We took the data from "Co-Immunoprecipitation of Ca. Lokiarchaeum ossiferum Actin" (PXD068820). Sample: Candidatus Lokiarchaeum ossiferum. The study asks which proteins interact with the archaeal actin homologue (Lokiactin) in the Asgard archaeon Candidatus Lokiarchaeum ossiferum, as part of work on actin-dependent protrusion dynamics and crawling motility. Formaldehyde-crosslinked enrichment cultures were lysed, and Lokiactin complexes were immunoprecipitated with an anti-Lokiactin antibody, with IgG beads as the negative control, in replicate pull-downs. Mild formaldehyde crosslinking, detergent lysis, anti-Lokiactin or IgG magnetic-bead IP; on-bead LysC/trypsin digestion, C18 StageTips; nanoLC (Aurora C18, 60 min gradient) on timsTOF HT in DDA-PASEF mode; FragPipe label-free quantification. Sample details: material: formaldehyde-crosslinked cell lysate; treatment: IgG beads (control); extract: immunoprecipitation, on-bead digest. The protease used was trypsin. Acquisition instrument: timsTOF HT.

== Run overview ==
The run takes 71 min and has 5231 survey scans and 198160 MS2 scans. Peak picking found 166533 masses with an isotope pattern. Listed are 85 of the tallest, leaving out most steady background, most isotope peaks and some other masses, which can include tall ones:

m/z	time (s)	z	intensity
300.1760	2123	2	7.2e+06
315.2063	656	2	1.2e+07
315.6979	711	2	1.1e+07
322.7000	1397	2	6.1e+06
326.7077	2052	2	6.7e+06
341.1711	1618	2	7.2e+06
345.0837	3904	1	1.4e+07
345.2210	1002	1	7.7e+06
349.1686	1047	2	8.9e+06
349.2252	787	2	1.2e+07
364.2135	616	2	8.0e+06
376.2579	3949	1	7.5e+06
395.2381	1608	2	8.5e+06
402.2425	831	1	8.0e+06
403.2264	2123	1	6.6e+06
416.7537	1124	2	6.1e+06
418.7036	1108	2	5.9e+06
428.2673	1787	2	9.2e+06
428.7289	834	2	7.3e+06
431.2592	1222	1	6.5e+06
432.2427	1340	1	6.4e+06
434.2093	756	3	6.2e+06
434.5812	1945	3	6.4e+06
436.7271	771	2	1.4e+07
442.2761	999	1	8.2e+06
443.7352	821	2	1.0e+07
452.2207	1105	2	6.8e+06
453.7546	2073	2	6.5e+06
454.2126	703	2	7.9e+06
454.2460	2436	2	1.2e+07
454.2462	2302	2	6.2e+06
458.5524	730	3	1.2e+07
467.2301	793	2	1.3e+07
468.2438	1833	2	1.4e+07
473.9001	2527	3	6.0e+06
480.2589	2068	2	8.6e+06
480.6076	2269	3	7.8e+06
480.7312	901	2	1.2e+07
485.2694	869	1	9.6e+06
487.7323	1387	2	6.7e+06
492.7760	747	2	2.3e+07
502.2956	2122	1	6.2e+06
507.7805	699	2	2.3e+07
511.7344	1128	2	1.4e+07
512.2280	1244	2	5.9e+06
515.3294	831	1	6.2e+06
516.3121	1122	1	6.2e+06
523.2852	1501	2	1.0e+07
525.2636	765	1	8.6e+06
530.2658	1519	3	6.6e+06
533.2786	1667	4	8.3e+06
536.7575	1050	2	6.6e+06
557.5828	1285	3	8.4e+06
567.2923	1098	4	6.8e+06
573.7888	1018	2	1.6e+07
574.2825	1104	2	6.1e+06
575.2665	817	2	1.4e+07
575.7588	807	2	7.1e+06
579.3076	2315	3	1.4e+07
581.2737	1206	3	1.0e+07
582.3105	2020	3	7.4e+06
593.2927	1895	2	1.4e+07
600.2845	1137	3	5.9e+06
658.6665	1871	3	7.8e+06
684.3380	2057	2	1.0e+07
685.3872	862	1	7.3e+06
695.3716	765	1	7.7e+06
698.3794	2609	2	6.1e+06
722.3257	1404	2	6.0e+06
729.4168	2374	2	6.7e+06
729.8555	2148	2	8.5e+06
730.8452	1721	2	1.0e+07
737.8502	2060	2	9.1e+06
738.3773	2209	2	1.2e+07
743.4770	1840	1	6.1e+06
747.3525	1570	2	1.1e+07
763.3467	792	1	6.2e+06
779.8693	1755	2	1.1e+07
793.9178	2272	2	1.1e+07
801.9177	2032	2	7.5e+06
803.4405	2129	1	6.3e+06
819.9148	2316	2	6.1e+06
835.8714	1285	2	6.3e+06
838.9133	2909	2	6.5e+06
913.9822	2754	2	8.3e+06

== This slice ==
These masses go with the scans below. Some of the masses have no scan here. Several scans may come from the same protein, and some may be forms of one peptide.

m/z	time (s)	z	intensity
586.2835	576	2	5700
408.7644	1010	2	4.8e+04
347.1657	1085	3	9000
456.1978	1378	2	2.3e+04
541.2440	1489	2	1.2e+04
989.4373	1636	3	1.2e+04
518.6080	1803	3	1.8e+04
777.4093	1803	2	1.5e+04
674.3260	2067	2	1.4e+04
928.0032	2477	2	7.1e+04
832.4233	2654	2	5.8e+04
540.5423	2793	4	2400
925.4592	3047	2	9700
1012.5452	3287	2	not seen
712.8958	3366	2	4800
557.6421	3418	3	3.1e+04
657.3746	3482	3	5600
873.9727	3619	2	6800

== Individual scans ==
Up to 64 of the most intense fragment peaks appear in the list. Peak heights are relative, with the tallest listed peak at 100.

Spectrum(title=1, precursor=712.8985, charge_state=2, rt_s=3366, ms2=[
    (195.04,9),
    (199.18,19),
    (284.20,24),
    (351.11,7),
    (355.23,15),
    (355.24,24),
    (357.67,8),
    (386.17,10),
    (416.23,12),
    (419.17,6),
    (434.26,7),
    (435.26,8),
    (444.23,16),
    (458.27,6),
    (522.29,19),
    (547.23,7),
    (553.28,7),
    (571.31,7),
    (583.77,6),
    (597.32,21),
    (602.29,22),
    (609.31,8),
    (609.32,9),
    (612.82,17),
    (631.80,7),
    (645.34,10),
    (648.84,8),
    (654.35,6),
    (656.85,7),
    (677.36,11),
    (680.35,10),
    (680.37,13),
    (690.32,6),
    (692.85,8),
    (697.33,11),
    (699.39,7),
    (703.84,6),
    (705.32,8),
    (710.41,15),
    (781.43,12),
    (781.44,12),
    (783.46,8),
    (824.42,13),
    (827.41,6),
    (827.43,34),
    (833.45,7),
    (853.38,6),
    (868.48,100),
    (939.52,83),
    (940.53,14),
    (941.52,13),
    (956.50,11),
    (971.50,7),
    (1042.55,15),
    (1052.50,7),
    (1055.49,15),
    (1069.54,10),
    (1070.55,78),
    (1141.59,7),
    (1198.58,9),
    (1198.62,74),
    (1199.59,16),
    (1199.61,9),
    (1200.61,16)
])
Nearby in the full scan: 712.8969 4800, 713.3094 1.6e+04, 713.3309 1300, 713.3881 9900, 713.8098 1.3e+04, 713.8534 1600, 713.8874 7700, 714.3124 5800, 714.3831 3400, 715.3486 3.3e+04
Assignment: LLGAMASALYSISK - very high, 99%
Assignments: y8 868.48 | y9 939.52 | y10 1070.55 | y12 1198.62 | b3 284.20 | y5 597.32 | b4 355.23 | y6 710.41 | y7 781.44 | y4 434.26 | y11(2+) 571.31 | y11 1141.59

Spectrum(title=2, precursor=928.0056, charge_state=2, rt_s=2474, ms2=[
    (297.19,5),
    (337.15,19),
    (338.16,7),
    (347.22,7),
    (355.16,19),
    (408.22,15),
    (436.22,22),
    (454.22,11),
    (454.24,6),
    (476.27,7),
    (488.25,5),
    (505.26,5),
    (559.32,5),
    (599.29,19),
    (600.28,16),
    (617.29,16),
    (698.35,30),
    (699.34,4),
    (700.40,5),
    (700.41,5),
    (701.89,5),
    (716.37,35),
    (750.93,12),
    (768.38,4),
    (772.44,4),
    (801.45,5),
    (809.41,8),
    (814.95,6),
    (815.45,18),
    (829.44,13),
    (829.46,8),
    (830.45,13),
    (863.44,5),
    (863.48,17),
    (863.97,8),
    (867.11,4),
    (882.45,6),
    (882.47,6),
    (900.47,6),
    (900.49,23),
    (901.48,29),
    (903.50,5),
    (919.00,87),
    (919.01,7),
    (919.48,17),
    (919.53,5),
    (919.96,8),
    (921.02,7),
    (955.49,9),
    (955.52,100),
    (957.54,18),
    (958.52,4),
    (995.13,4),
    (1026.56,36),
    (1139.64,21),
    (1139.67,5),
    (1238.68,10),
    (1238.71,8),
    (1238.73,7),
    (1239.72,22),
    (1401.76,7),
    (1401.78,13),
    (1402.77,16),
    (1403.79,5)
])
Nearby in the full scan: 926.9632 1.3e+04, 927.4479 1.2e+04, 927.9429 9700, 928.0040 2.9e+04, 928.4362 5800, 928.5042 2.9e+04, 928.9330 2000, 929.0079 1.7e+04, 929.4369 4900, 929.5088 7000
Assignment: KSC[Carbamidomethyl]QIVIYLVGNASFR - low, 40%; anything else - low, 60%
Assignments: parent-18(2+) 919.00 | y9 1026.56 | b6 716.37 | y10 1139.64 | b5-18 599.29 | y8 863.48 | parent-17(2+) 919.48 | b5-17 600.28 | y11 1238.68 | b7 829.46 | y15(2+) 863.97 | b8-17(2+) 488.25 | y9-17(2+) 505.26 | b6-17 699.34

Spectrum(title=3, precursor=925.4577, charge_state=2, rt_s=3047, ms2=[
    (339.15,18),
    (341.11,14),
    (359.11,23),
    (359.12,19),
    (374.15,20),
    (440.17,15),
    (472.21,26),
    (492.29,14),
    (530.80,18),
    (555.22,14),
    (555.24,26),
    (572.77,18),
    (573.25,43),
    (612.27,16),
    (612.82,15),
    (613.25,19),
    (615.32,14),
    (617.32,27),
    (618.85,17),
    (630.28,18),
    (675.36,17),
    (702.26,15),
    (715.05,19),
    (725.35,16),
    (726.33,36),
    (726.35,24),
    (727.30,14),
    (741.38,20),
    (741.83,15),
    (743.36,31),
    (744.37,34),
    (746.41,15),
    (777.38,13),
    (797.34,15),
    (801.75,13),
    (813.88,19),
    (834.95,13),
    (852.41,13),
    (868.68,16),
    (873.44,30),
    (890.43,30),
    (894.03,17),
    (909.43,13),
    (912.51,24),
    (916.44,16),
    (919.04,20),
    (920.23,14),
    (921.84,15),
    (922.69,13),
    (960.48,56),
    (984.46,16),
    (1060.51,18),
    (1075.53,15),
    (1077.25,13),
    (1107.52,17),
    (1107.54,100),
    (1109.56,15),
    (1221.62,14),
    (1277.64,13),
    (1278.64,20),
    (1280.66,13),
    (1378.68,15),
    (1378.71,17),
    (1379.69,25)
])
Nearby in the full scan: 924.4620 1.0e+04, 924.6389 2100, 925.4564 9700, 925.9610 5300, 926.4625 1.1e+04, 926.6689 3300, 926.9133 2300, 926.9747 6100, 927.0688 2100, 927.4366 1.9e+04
Assignment: EDNITGIFSNNEELVR - high, 90%
Assignments: y9 1107.54 | y8 960.48 | b5 573.25 | b7-17 726.33 | b7 743.36 | b8 890.43 | y7 873.44 | b4 472.21 | b5-18 555.24 | y12 M+1 1379.69 | y11 M+1 1278.64 | y6-18 741.38 | b3 359.12 | b6-17 613.25 | b6 630.28 | b7-18 725.35 | parent-18(2+) 916.44 | b6-18 612.27 | y12 1378.68 | b3-18 341.11 | y11 1277.64 | y15-17(2+) 852.41

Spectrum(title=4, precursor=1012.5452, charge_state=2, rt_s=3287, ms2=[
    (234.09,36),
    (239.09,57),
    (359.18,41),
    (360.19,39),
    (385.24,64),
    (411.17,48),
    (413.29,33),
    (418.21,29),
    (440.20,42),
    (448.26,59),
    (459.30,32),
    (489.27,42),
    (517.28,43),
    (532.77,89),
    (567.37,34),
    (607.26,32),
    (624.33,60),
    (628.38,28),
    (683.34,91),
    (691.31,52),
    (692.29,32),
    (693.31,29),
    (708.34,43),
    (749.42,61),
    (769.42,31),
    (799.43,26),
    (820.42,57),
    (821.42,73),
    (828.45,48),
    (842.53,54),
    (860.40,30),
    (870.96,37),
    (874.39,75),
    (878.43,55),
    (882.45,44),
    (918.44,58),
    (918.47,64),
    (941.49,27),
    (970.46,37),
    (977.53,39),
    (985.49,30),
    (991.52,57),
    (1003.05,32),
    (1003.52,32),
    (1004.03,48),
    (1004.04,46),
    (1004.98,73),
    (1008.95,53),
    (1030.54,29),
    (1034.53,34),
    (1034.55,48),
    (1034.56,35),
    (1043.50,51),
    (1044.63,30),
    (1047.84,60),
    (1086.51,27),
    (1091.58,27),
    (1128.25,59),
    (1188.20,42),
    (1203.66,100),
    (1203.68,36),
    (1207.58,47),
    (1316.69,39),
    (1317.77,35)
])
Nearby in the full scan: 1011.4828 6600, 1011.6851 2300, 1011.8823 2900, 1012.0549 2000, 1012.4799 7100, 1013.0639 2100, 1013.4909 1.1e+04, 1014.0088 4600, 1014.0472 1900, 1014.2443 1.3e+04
Assignment: ILGTC[Carbamidomethyl]YIGLGTSDTLGGVVK - high, 90%
Assignments: y13 1203.66 | b7 821.42 | b4 385.24 | y16(2+) 820.42 | b9 991.52 | b8 878.43 | parent-17(2+) 1004.03 | y11(2+) 517.28 | b6 708.34 | y17(2+) 870.96 | y5 459.30 | parent-18(2+) 1003.52 | b10-18 1030.54

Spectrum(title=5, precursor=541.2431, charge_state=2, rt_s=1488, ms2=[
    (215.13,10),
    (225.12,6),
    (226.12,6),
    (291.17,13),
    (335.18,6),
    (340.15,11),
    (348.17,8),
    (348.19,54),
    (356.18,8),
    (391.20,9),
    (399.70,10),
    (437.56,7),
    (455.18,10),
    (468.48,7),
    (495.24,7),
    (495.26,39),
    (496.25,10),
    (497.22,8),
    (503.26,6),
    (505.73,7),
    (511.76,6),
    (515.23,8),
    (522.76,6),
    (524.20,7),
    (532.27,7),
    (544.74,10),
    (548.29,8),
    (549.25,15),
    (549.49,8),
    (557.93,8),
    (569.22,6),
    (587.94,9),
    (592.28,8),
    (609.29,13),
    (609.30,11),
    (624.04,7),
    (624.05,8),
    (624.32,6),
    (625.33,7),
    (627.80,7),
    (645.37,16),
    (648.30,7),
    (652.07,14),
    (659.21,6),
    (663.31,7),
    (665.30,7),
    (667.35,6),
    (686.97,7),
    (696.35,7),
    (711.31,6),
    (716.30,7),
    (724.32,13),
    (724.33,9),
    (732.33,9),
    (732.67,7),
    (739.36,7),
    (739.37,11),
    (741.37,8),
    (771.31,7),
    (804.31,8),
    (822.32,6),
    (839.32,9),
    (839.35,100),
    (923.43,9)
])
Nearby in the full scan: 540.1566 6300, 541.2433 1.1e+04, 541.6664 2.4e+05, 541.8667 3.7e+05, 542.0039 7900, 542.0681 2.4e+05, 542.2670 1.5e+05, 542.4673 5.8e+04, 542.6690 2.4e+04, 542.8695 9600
Assignment: EIDDNFGSGK - very high, 99%
Assignments: y8 839.35 | y4 348.19 | y5 495.26 | y3 291.17 | y6 609.30 | b3-18 340.15 | b4-18 455.18 | y7 724.33 | y6-17 592.28 | b2-18 225.12 | b5-18 569.22 | y8-17 822.32

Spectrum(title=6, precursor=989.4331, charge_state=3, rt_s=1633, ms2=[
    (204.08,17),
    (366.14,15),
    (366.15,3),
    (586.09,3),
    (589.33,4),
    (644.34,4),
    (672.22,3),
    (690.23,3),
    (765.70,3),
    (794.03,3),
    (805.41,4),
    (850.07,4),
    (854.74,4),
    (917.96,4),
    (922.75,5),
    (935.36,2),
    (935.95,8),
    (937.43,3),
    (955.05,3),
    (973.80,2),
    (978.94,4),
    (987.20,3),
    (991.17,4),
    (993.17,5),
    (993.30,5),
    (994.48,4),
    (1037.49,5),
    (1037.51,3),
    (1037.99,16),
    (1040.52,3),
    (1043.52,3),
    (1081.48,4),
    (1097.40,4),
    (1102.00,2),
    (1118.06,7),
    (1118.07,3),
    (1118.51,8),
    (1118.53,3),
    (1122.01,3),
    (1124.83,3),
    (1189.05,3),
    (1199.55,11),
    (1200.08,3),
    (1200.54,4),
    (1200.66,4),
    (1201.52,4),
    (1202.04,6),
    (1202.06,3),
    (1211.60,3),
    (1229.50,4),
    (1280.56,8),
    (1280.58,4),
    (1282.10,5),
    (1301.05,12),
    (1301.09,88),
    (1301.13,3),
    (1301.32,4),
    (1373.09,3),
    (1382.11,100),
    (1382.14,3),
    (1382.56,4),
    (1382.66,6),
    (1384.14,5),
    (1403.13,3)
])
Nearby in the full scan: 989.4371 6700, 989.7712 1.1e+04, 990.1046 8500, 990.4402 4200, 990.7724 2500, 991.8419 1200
Assignment: not identified

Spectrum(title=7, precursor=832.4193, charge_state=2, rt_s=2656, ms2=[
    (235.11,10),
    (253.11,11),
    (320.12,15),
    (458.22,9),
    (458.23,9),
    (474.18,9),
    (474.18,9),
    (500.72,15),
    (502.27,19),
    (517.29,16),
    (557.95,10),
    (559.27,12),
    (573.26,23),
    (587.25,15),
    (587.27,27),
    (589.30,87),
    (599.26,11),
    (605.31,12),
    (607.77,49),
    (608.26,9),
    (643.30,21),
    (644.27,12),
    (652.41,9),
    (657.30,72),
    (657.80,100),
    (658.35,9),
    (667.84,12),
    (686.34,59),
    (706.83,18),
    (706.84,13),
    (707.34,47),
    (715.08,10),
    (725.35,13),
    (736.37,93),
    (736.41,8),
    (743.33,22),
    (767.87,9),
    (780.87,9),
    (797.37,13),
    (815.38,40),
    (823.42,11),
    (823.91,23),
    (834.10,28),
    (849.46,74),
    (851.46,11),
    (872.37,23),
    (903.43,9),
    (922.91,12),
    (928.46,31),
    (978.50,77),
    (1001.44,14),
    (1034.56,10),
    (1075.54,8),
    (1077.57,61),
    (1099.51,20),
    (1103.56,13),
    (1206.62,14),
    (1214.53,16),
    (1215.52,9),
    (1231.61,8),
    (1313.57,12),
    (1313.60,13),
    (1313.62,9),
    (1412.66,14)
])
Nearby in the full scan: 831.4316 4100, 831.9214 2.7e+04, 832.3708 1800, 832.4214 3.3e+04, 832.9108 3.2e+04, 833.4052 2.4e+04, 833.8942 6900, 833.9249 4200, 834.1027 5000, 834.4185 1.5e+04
Assignment: ITDQEVELFSNNVR - very high, 99%
Assignments: y6 736.37 | y5 589.30 | y8 978.50 | y7 849.46 | y9 1077.57 | b6 686.34 | b7 815.38 | b8 928.46 | b5 587.27 | parent-17(2+) 823.91 | y4 502.27 | y10 1206.62 | y12(2+) 725.35 | b7-18 797.37 | y11(2+) 667.84 | parent-18(2+) 823.42 | internal FS 235.11 | internal TDQE 474.18 | b4 458.22 | b9 1075.54

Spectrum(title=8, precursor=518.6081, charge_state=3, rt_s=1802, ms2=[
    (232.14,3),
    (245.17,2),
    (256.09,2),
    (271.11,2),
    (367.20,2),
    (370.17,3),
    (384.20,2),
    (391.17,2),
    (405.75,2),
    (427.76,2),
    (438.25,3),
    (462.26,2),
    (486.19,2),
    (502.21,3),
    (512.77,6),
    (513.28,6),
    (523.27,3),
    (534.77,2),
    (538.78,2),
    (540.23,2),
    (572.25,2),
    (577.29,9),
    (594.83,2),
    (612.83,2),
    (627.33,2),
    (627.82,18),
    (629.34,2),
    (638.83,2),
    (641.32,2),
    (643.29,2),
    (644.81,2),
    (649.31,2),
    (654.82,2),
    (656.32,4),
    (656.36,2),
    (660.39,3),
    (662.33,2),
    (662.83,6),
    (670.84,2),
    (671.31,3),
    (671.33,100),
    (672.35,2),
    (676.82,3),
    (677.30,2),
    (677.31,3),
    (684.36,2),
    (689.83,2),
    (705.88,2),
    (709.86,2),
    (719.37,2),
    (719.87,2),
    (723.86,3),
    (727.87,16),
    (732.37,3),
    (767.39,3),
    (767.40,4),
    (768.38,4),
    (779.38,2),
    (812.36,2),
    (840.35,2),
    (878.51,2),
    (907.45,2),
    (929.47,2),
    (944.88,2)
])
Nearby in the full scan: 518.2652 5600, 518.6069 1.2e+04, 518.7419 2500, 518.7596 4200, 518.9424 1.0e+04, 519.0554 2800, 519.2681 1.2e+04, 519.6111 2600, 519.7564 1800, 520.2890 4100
Assignment: VISTETRPFYQGR - very high, 99%
Assignments: y11(2+) 671.33 | y10(2+) 627.82 | y12(2+) 727.87 | y9(2+) 577.29 | y8(2+) 512.77 | y6 767.39 | y4 523.27 | y2 232.14 | y11-18(2+) 662.33

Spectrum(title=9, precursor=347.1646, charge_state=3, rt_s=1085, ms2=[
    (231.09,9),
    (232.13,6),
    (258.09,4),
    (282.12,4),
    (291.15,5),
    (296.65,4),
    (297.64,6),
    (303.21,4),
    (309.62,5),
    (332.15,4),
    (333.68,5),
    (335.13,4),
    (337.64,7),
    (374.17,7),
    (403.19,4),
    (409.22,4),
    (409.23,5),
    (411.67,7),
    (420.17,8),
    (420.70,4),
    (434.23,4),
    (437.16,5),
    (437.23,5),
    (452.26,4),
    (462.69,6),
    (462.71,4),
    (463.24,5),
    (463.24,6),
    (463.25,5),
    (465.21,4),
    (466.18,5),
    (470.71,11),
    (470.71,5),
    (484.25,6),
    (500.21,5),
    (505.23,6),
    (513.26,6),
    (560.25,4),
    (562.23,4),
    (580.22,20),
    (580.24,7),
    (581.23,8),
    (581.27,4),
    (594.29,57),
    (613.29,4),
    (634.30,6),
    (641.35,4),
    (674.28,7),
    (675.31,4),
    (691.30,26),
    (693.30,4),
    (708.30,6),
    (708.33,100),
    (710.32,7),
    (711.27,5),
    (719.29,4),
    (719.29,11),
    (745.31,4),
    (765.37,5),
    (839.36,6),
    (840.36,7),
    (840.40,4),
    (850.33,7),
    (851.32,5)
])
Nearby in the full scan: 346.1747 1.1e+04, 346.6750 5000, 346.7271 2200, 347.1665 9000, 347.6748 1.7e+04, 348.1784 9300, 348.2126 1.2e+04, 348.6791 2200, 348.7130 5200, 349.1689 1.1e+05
Assignment: VTMNMC[Carbamidomethyl]RK - very high, 99%
Assignments: y5 708.33 | y4 594.29 | y5-17 691.30 | y6-17(2+) 411.67 | y6 839.36 | y3(2+) 232.13 | y3 463.24 | y7(2+) 470.71 | y2 303.21

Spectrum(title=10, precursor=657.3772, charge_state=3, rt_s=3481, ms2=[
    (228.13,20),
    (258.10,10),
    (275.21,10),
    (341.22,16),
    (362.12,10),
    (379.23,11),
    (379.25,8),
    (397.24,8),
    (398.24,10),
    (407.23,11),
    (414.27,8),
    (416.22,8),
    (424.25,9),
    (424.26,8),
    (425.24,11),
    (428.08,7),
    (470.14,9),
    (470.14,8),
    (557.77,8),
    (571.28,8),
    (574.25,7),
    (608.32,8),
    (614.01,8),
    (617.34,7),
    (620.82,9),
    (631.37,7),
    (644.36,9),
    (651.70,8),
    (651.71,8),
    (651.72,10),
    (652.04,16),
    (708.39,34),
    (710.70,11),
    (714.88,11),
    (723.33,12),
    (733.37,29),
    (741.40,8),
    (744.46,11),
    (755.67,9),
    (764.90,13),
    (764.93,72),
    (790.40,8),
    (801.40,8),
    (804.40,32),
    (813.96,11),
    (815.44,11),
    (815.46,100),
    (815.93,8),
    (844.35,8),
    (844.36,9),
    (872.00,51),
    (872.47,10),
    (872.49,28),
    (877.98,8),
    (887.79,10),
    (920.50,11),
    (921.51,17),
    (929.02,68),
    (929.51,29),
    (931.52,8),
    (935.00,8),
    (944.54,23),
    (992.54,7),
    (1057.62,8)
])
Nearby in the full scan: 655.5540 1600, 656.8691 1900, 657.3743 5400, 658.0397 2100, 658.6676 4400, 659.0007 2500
Assignment: INLTLQETIAELEQVKK - very high, 99%
Assignments: y14(2+) 815.46 | y13(2+) 764.93 | y16(2+) 929.02 | y15(2+) 872.00 | y12(2+) 708.39 | y8 944.54 | b2 228.13 | parent-17(3+) M+1 652.04 | b3 341.22 | b4-17 425.24 | y6 744.46 | y16-17(2+) 920.50 | y2 275.21 | y11(2+) 644.36 | b4-18 424.26 | y9 1057.62 | parent-17(3+) 651.71 | y5 631.37

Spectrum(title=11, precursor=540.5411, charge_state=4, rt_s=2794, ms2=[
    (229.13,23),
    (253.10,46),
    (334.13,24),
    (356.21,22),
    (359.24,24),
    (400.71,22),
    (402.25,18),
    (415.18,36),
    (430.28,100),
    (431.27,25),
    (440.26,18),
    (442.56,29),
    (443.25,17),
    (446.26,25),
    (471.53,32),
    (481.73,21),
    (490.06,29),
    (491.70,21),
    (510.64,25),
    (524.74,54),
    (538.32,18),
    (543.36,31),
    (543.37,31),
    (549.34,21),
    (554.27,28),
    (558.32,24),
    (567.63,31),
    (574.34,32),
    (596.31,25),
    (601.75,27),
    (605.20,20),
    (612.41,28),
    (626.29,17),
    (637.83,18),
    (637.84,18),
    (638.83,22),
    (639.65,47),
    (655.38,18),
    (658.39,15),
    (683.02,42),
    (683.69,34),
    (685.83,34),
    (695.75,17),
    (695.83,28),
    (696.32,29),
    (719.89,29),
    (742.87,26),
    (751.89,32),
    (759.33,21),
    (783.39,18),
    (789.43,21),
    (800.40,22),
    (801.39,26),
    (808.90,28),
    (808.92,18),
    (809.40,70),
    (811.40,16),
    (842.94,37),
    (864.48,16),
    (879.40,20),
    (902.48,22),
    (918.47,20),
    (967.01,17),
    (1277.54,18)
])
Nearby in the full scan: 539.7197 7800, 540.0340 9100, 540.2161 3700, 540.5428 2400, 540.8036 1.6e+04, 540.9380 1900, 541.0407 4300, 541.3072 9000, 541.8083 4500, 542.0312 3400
Assignment: LLEDLHNRAPDLNDLAIAR - high, 90%
Assignments: y4 430.28 | y5 543.36 | y13(2+) 719.89 | b14(2+) 808.90 | b13-17(2+) 742.87 | y3 359.24 | y2-17 229.13 | y16(2+) 902.48 | b14-17(2+) 800.40 | b11(2+) 637.83 | y17(2+) 967.01 | y6 658.39

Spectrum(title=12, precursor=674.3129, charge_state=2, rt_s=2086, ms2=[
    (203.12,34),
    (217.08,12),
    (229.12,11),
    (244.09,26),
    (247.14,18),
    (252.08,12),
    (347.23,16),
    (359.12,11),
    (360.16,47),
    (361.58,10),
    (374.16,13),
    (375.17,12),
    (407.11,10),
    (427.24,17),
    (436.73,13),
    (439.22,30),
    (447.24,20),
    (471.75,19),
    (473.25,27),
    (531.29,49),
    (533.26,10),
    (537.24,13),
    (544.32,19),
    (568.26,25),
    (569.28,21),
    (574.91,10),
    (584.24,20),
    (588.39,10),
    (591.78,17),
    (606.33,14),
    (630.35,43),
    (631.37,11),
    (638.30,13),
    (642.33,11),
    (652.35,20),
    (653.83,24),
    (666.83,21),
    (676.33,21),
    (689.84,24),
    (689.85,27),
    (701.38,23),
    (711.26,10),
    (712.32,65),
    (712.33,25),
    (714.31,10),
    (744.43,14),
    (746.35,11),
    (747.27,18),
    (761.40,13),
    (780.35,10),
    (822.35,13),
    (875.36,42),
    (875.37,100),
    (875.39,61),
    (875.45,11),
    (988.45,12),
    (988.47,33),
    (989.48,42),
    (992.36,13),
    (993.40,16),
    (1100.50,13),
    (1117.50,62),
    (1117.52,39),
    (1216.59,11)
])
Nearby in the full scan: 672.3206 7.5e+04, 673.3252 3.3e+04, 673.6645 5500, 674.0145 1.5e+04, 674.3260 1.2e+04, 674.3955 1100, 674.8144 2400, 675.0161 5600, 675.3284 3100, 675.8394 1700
Assignment: MVEIYGSEYEK - very high, 99%
Assignments: y7 875.37 | y6 712.32 | y9 1117.50 | b3 360.16 | a2 203.12 | y8 988.47 | y3 439.22 | b4 473.25 | y4 568.26 | y9-17 1100.50 | y10 1216.59 | b7 780.35

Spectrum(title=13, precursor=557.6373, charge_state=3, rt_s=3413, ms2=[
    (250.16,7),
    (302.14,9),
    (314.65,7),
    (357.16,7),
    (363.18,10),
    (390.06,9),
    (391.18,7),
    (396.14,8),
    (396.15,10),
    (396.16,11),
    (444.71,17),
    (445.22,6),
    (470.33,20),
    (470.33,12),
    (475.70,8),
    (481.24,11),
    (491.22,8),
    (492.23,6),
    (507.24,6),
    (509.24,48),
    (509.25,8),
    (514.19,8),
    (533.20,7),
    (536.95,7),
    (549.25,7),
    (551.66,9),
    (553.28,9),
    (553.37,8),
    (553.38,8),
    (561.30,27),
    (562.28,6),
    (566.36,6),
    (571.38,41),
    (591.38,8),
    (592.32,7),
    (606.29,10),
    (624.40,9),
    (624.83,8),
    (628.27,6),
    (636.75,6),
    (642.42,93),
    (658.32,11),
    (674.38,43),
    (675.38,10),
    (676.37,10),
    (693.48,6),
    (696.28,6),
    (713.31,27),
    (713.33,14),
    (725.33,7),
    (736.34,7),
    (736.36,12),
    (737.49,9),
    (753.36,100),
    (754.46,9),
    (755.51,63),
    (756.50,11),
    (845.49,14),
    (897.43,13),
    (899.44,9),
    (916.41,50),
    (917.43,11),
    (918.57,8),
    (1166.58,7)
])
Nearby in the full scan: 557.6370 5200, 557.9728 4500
Assignment: EEHIPFYIATPLLK - very high, 99%
Assignments: b6 753.36 | y6 642.42 | y7 755.51 | b7 916.41 | b4 509.24 | y5 571.38 | y4 470.33 | b3 396.15 | b5 606.29 | y6-18 624.40 | y7-18 737.49 | b4-18 491.22 | y8 918.57 | y5-18 553.37 | internal PFYIA 592.32

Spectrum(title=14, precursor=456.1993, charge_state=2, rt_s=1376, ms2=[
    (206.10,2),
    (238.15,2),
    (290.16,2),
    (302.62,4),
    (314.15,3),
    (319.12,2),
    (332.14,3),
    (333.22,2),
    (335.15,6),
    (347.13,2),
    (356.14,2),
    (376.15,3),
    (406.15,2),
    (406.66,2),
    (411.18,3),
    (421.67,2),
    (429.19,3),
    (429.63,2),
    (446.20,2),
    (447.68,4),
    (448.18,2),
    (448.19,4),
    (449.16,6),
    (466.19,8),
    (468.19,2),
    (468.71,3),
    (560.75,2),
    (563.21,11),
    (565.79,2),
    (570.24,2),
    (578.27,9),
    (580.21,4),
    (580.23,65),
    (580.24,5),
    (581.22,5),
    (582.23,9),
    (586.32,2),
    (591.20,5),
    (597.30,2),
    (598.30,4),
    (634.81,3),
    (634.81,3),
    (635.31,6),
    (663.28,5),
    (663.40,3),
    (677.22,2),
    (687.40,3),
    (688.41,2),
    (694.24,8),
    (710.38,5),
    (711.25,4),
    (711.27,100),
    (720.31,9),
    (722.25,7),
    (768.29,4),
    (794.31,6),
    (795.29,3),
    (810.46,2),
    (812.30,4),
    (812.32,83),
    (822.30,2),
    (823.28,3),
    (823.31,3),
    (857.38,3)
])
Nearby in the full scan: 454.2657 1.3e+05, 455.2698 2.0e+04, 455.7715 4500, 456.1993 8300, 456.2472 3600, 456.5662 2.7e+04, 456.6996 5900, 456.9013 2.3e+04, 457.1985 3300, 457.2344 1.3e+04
Against scan 9, this peptide measures about 128.09 Da lighter. Moved by the same mass, divided by the ion's charge: scan 9's y4 to 466.19 (y3 here), y5 to 580.23 (y4 here), y6 to 711.27 (y5 here), y7(2+) to 406.66 (y6(2+) here).
Assignment: VTMNMC[Carbamidomethyl]R - very high, 99%
Assignments: y5 711.27 | y6 812.32 | y4 580.23 | y4-17 563.21 | y3 466.19 | y5-17 694.24 | y2 335.15 | y3-17 449.16 | y6-18 794.31 | parent-17(2+) 447.68 | y6-17 795.29 | y3-18 448.18 | y5(2+) 356.14 | y6(2+) 406.66

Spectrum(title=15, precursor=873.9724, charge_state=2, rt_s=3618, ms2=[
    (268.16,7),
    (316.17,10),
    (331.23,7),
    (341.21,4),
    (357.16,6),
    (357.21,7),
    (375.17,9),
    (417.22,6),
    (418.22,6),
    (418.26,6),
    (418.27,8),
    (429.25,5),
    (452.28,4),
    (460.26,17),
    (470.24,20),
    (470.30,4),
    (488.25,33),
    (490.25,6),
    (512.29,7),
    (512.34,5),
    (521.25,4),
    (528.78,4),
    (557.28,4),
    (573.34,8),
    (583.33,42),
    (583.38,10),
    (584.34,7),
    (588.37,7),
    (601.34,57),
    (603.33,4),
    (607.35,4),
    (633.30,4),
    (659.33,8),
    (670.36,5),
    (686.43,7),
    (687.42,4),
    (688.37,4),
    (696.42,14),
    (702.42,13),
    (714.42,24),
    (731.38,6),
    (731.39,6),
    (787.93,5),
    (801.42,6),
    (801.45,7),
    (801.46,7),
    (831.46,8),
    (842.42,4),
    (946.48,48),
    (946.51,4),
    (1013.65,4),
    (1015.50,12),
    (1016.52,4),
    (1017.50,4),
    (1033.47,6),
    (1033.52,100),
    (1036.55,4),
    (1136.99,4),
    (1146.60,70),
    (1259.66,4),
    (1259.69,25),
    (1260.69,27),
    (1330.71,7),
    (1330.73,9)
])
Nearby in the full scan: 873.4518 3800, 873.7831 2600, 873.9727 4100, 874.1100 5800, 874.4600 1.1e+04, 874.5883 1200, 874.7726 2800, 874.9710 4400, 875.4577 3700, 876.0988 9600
Assignment: ATIMALLSDENGLSIAK - very high, 99%
Assignments: y10 1033.52 | y11 1146.60 | b6 601.34 | y9 946.48 | b6-18 583.33 | b5 488.25 | y12 M+1 1260.69 | y12 1259.69 | b7 714.42 | b5-18 470.24 | a5 460.26 | b7-18 696.42 | y7 702.42 | y10-18 1015.50 | internal IMA 316.17 | y13 1330.73 | a6 573.34 | y4 418.27 | y8 831.46 | a7 686.43 | y6 588.37 | b8 801.45 | y3 331.23 | b3-18 268.16 | b4 417.22 | y14(2+) 731.39 | y15(2+) 787.93

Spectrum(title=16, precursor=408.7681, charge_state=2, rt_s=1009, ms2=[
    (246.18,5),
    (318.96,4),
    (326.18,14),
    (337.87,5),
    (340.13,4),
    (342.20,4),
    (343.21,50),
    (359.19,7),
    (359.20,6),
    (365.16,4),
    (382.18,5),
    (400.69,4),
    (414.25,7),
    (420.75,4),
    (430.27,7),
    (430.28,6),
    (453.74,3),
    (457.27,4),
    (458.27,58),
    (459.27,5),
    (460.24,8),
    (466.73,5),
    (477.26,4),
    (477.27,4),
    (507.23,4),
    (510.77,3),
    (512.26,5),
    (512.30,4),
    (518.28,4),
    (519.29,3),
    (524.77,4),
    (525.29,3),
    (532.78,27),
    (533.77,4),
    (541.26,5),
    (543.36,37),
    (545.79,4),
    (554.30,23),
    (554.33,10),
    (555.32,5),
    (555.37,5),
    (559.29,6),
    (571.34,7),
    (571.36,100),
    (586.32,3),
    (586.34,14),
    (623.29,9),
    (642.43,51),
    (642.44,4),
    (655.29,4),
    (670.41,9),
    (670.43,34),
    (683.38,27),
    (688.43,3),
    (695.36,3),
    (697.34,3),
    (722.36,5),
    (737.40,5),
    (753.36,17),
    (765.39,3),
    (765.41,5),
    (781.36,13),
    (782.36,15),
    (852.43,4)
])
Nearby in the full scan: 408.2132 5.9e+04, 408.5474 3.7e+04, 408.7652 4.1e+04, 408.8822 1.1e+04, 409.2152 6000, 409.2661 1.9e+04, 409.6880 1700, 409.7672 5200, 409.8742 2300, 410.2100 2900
Assignment: RTTVLVK - moderate, 65%; anything else - very low, 35%
Assignments: b5 571.36 | b4 458.27 | y6-18 642.43 | a5 543.36 | b6 670.43 | b5-17 554.33 | b3 359.20 | y2 246.18

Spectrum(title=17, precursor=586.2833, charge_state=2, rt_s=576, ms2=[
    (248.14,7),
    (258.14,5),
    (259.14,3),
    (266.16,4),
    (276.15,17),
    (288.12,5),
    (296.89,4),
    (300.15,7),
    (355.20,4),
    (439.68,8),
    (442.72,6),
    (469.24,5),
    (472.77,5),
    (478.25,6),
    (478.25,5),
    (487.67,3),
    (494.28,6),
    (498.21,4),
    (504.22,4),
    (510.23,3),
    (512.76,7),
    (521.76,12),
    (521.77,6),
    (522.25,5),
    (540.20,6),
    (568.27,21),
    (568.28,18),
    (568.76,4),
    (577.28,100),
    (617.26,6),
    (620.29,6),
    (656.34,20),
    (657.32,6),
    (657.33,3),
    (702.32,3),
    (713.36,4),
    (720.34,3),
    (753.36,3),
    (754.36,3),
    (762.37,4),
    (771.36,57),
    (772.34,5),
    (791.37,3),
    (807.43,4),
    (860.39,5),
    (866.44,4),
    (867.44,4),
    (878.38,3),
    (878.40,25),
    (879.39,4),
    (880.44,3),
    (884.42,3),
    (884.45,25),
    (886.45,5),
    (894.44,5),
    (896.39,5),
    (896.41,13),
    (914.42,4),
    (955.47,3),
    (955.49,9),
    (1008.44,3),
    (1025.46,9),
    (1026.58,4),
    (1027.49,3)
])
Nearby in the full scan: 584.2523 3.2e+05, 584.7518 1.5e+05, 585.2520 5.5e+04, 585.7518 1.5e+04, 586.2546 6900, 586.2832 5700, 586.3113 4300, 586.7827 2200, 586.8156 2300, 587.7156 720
Assignment: ESAIDHKDEK - very high, 99%
Assignments: parent-18(2+) 577.28 | y6 771.36 | b8-18 878.40 | y7 884.45 | y5 656.34 | y2 276.15 | b8 896.41 | y9(2+) 521.76 | b9 1025.46 | y8 955.49 | internal AID 300.15 | y9-18(2+) 512.76 | y8(2+) 478.25 | y7(2+) 442.72 | y2-18 258.14 | y8-18(2+) 469.24 | b3 288.12 | internal HK 266.16 | y7-17 867.44 | b8-17 879.39 | b5-18 498.21 | y7-18 866.44 | b9-18(2+) 504.22 | b9-17 1008.44 | y6-18 753.36 | internal HKDE 510.23

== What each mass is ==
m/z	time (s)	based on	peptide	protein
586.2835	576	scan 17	ESAIDHKDEK	Chromosome partition protein Smc (A0ABY6HSP0)
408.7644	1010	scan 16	RTTVLVK (uncertain)	A2M of Bos taurus, a contaminant, if the peptide is right
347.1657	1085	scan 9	VTMNMC[Carbamidomethyl]RK	A2M of Bos taurus, a contaminant
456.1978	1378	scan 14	VTMNMC[Carbamidomethyl]R	A2M of Bos taurus, a contaminant
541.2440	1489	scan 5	EIDDNFGSGK	Roadblock/LAMTOR2 domain-containing protein (A0ABY6HSC1)
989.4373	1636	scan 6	not assigned	-
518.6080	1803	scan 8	VISTETRPFYQGR	Ribose 1,5-bisphosphate isomerase (A0ABY6HXR0)
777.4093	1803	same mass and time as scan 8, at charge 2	VISTETRPFYQGR	Ribose 1,5-bisphosphate isomerase (A0ABY6HXR0)
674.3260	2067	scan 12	MVEIYGSEYEK	Ribose 1,5-bisphosphate isomerase (A0ABY6HXR0)
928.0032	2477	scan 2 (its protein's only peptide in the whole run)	KSC[Carbamidomethyl]QIVIYLVGNASFR (only a guess)	Thoeris protein ThsB TIR-like domain-containing protein (A0ABY6HLA2), if the peptide is right (rests on one peptide)
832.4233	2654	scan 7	ITDQEVELFSNNVR	Roadblock/LAMTOR2 domain-containing protein (A0ABY6HSC1)
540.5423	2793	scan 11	LLEDLHNRAPDLNDLAIAR	Roadblock/LAMTOR2 domain-containing protein (A0ABY6HY26)
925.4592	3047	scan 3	EDNITGIFSNNEELVR	Chromosome partition protein Smc (A0ABY6HSP0)
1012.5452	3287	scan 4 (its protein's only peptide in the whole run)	ILGTC[Carbamidomethyl]YIGLGTSDTLGGVVK	Uncharacterized protein (A0ABY6HUU9) (rests on one peptide)
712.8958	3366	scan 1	LLGAMASALYSISK	Roadblock/LAMTOR2 domain-containing protein (A0ABY6HY26)
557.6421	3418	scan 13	EEHIPFYIATPLLK	Ribose 1,5-bisphosphate isomerase (A0ABY6HXR0)
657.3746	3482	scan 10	INLTLQETIAELEQVKK	Chromosome partition protein Smc (A0ABY6HSP0)
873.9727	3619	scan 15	ATIMALLSDENGLSIAK	Roadblock/LAMTOR2 domain-containing protein (A0ABY6HSC1)

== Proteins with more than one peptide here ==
- Scans 1 and 11: 2 peptides of Roadblock/LAMTOR2 domain-containing protein (NEF87_003734, A0ABY6HY26). These scans cover residues 10-28 and 50-63 of its 125 residues.
- Scans 3, 10 and 17: 3 peptides of Chromosome partition protein Smc (NEF87_002810, A0ABY6HSP0). These scans cover residues 25-34, 217-233 and 411-426 of its 443 residues.
- Scans 5, 7 and 15: 3 peptides of Roadblock/LAMTOR2 domain-containing protein (NEF87_002695, A0ABY6HSC1). These scans cover residues 20-36 and 122-145 of its 333 residues.
- Scans 8, 12 and 13: 3 peptides of Ribose 1,5-bisphosphate isomerase (NEF87_003641, A0ABY6HXR0). These scans cover residues 92-102, 154-166 and 227-240 of its 329 residues.
- Scans 9 and 14: 2 peptides of Alpha-2-macroglobulin (A2M, Q7SIH1, Bos taurus), a common contaminant. These scans cover residues 264-271 of its 1510 residues. Scan 16 may belong here too.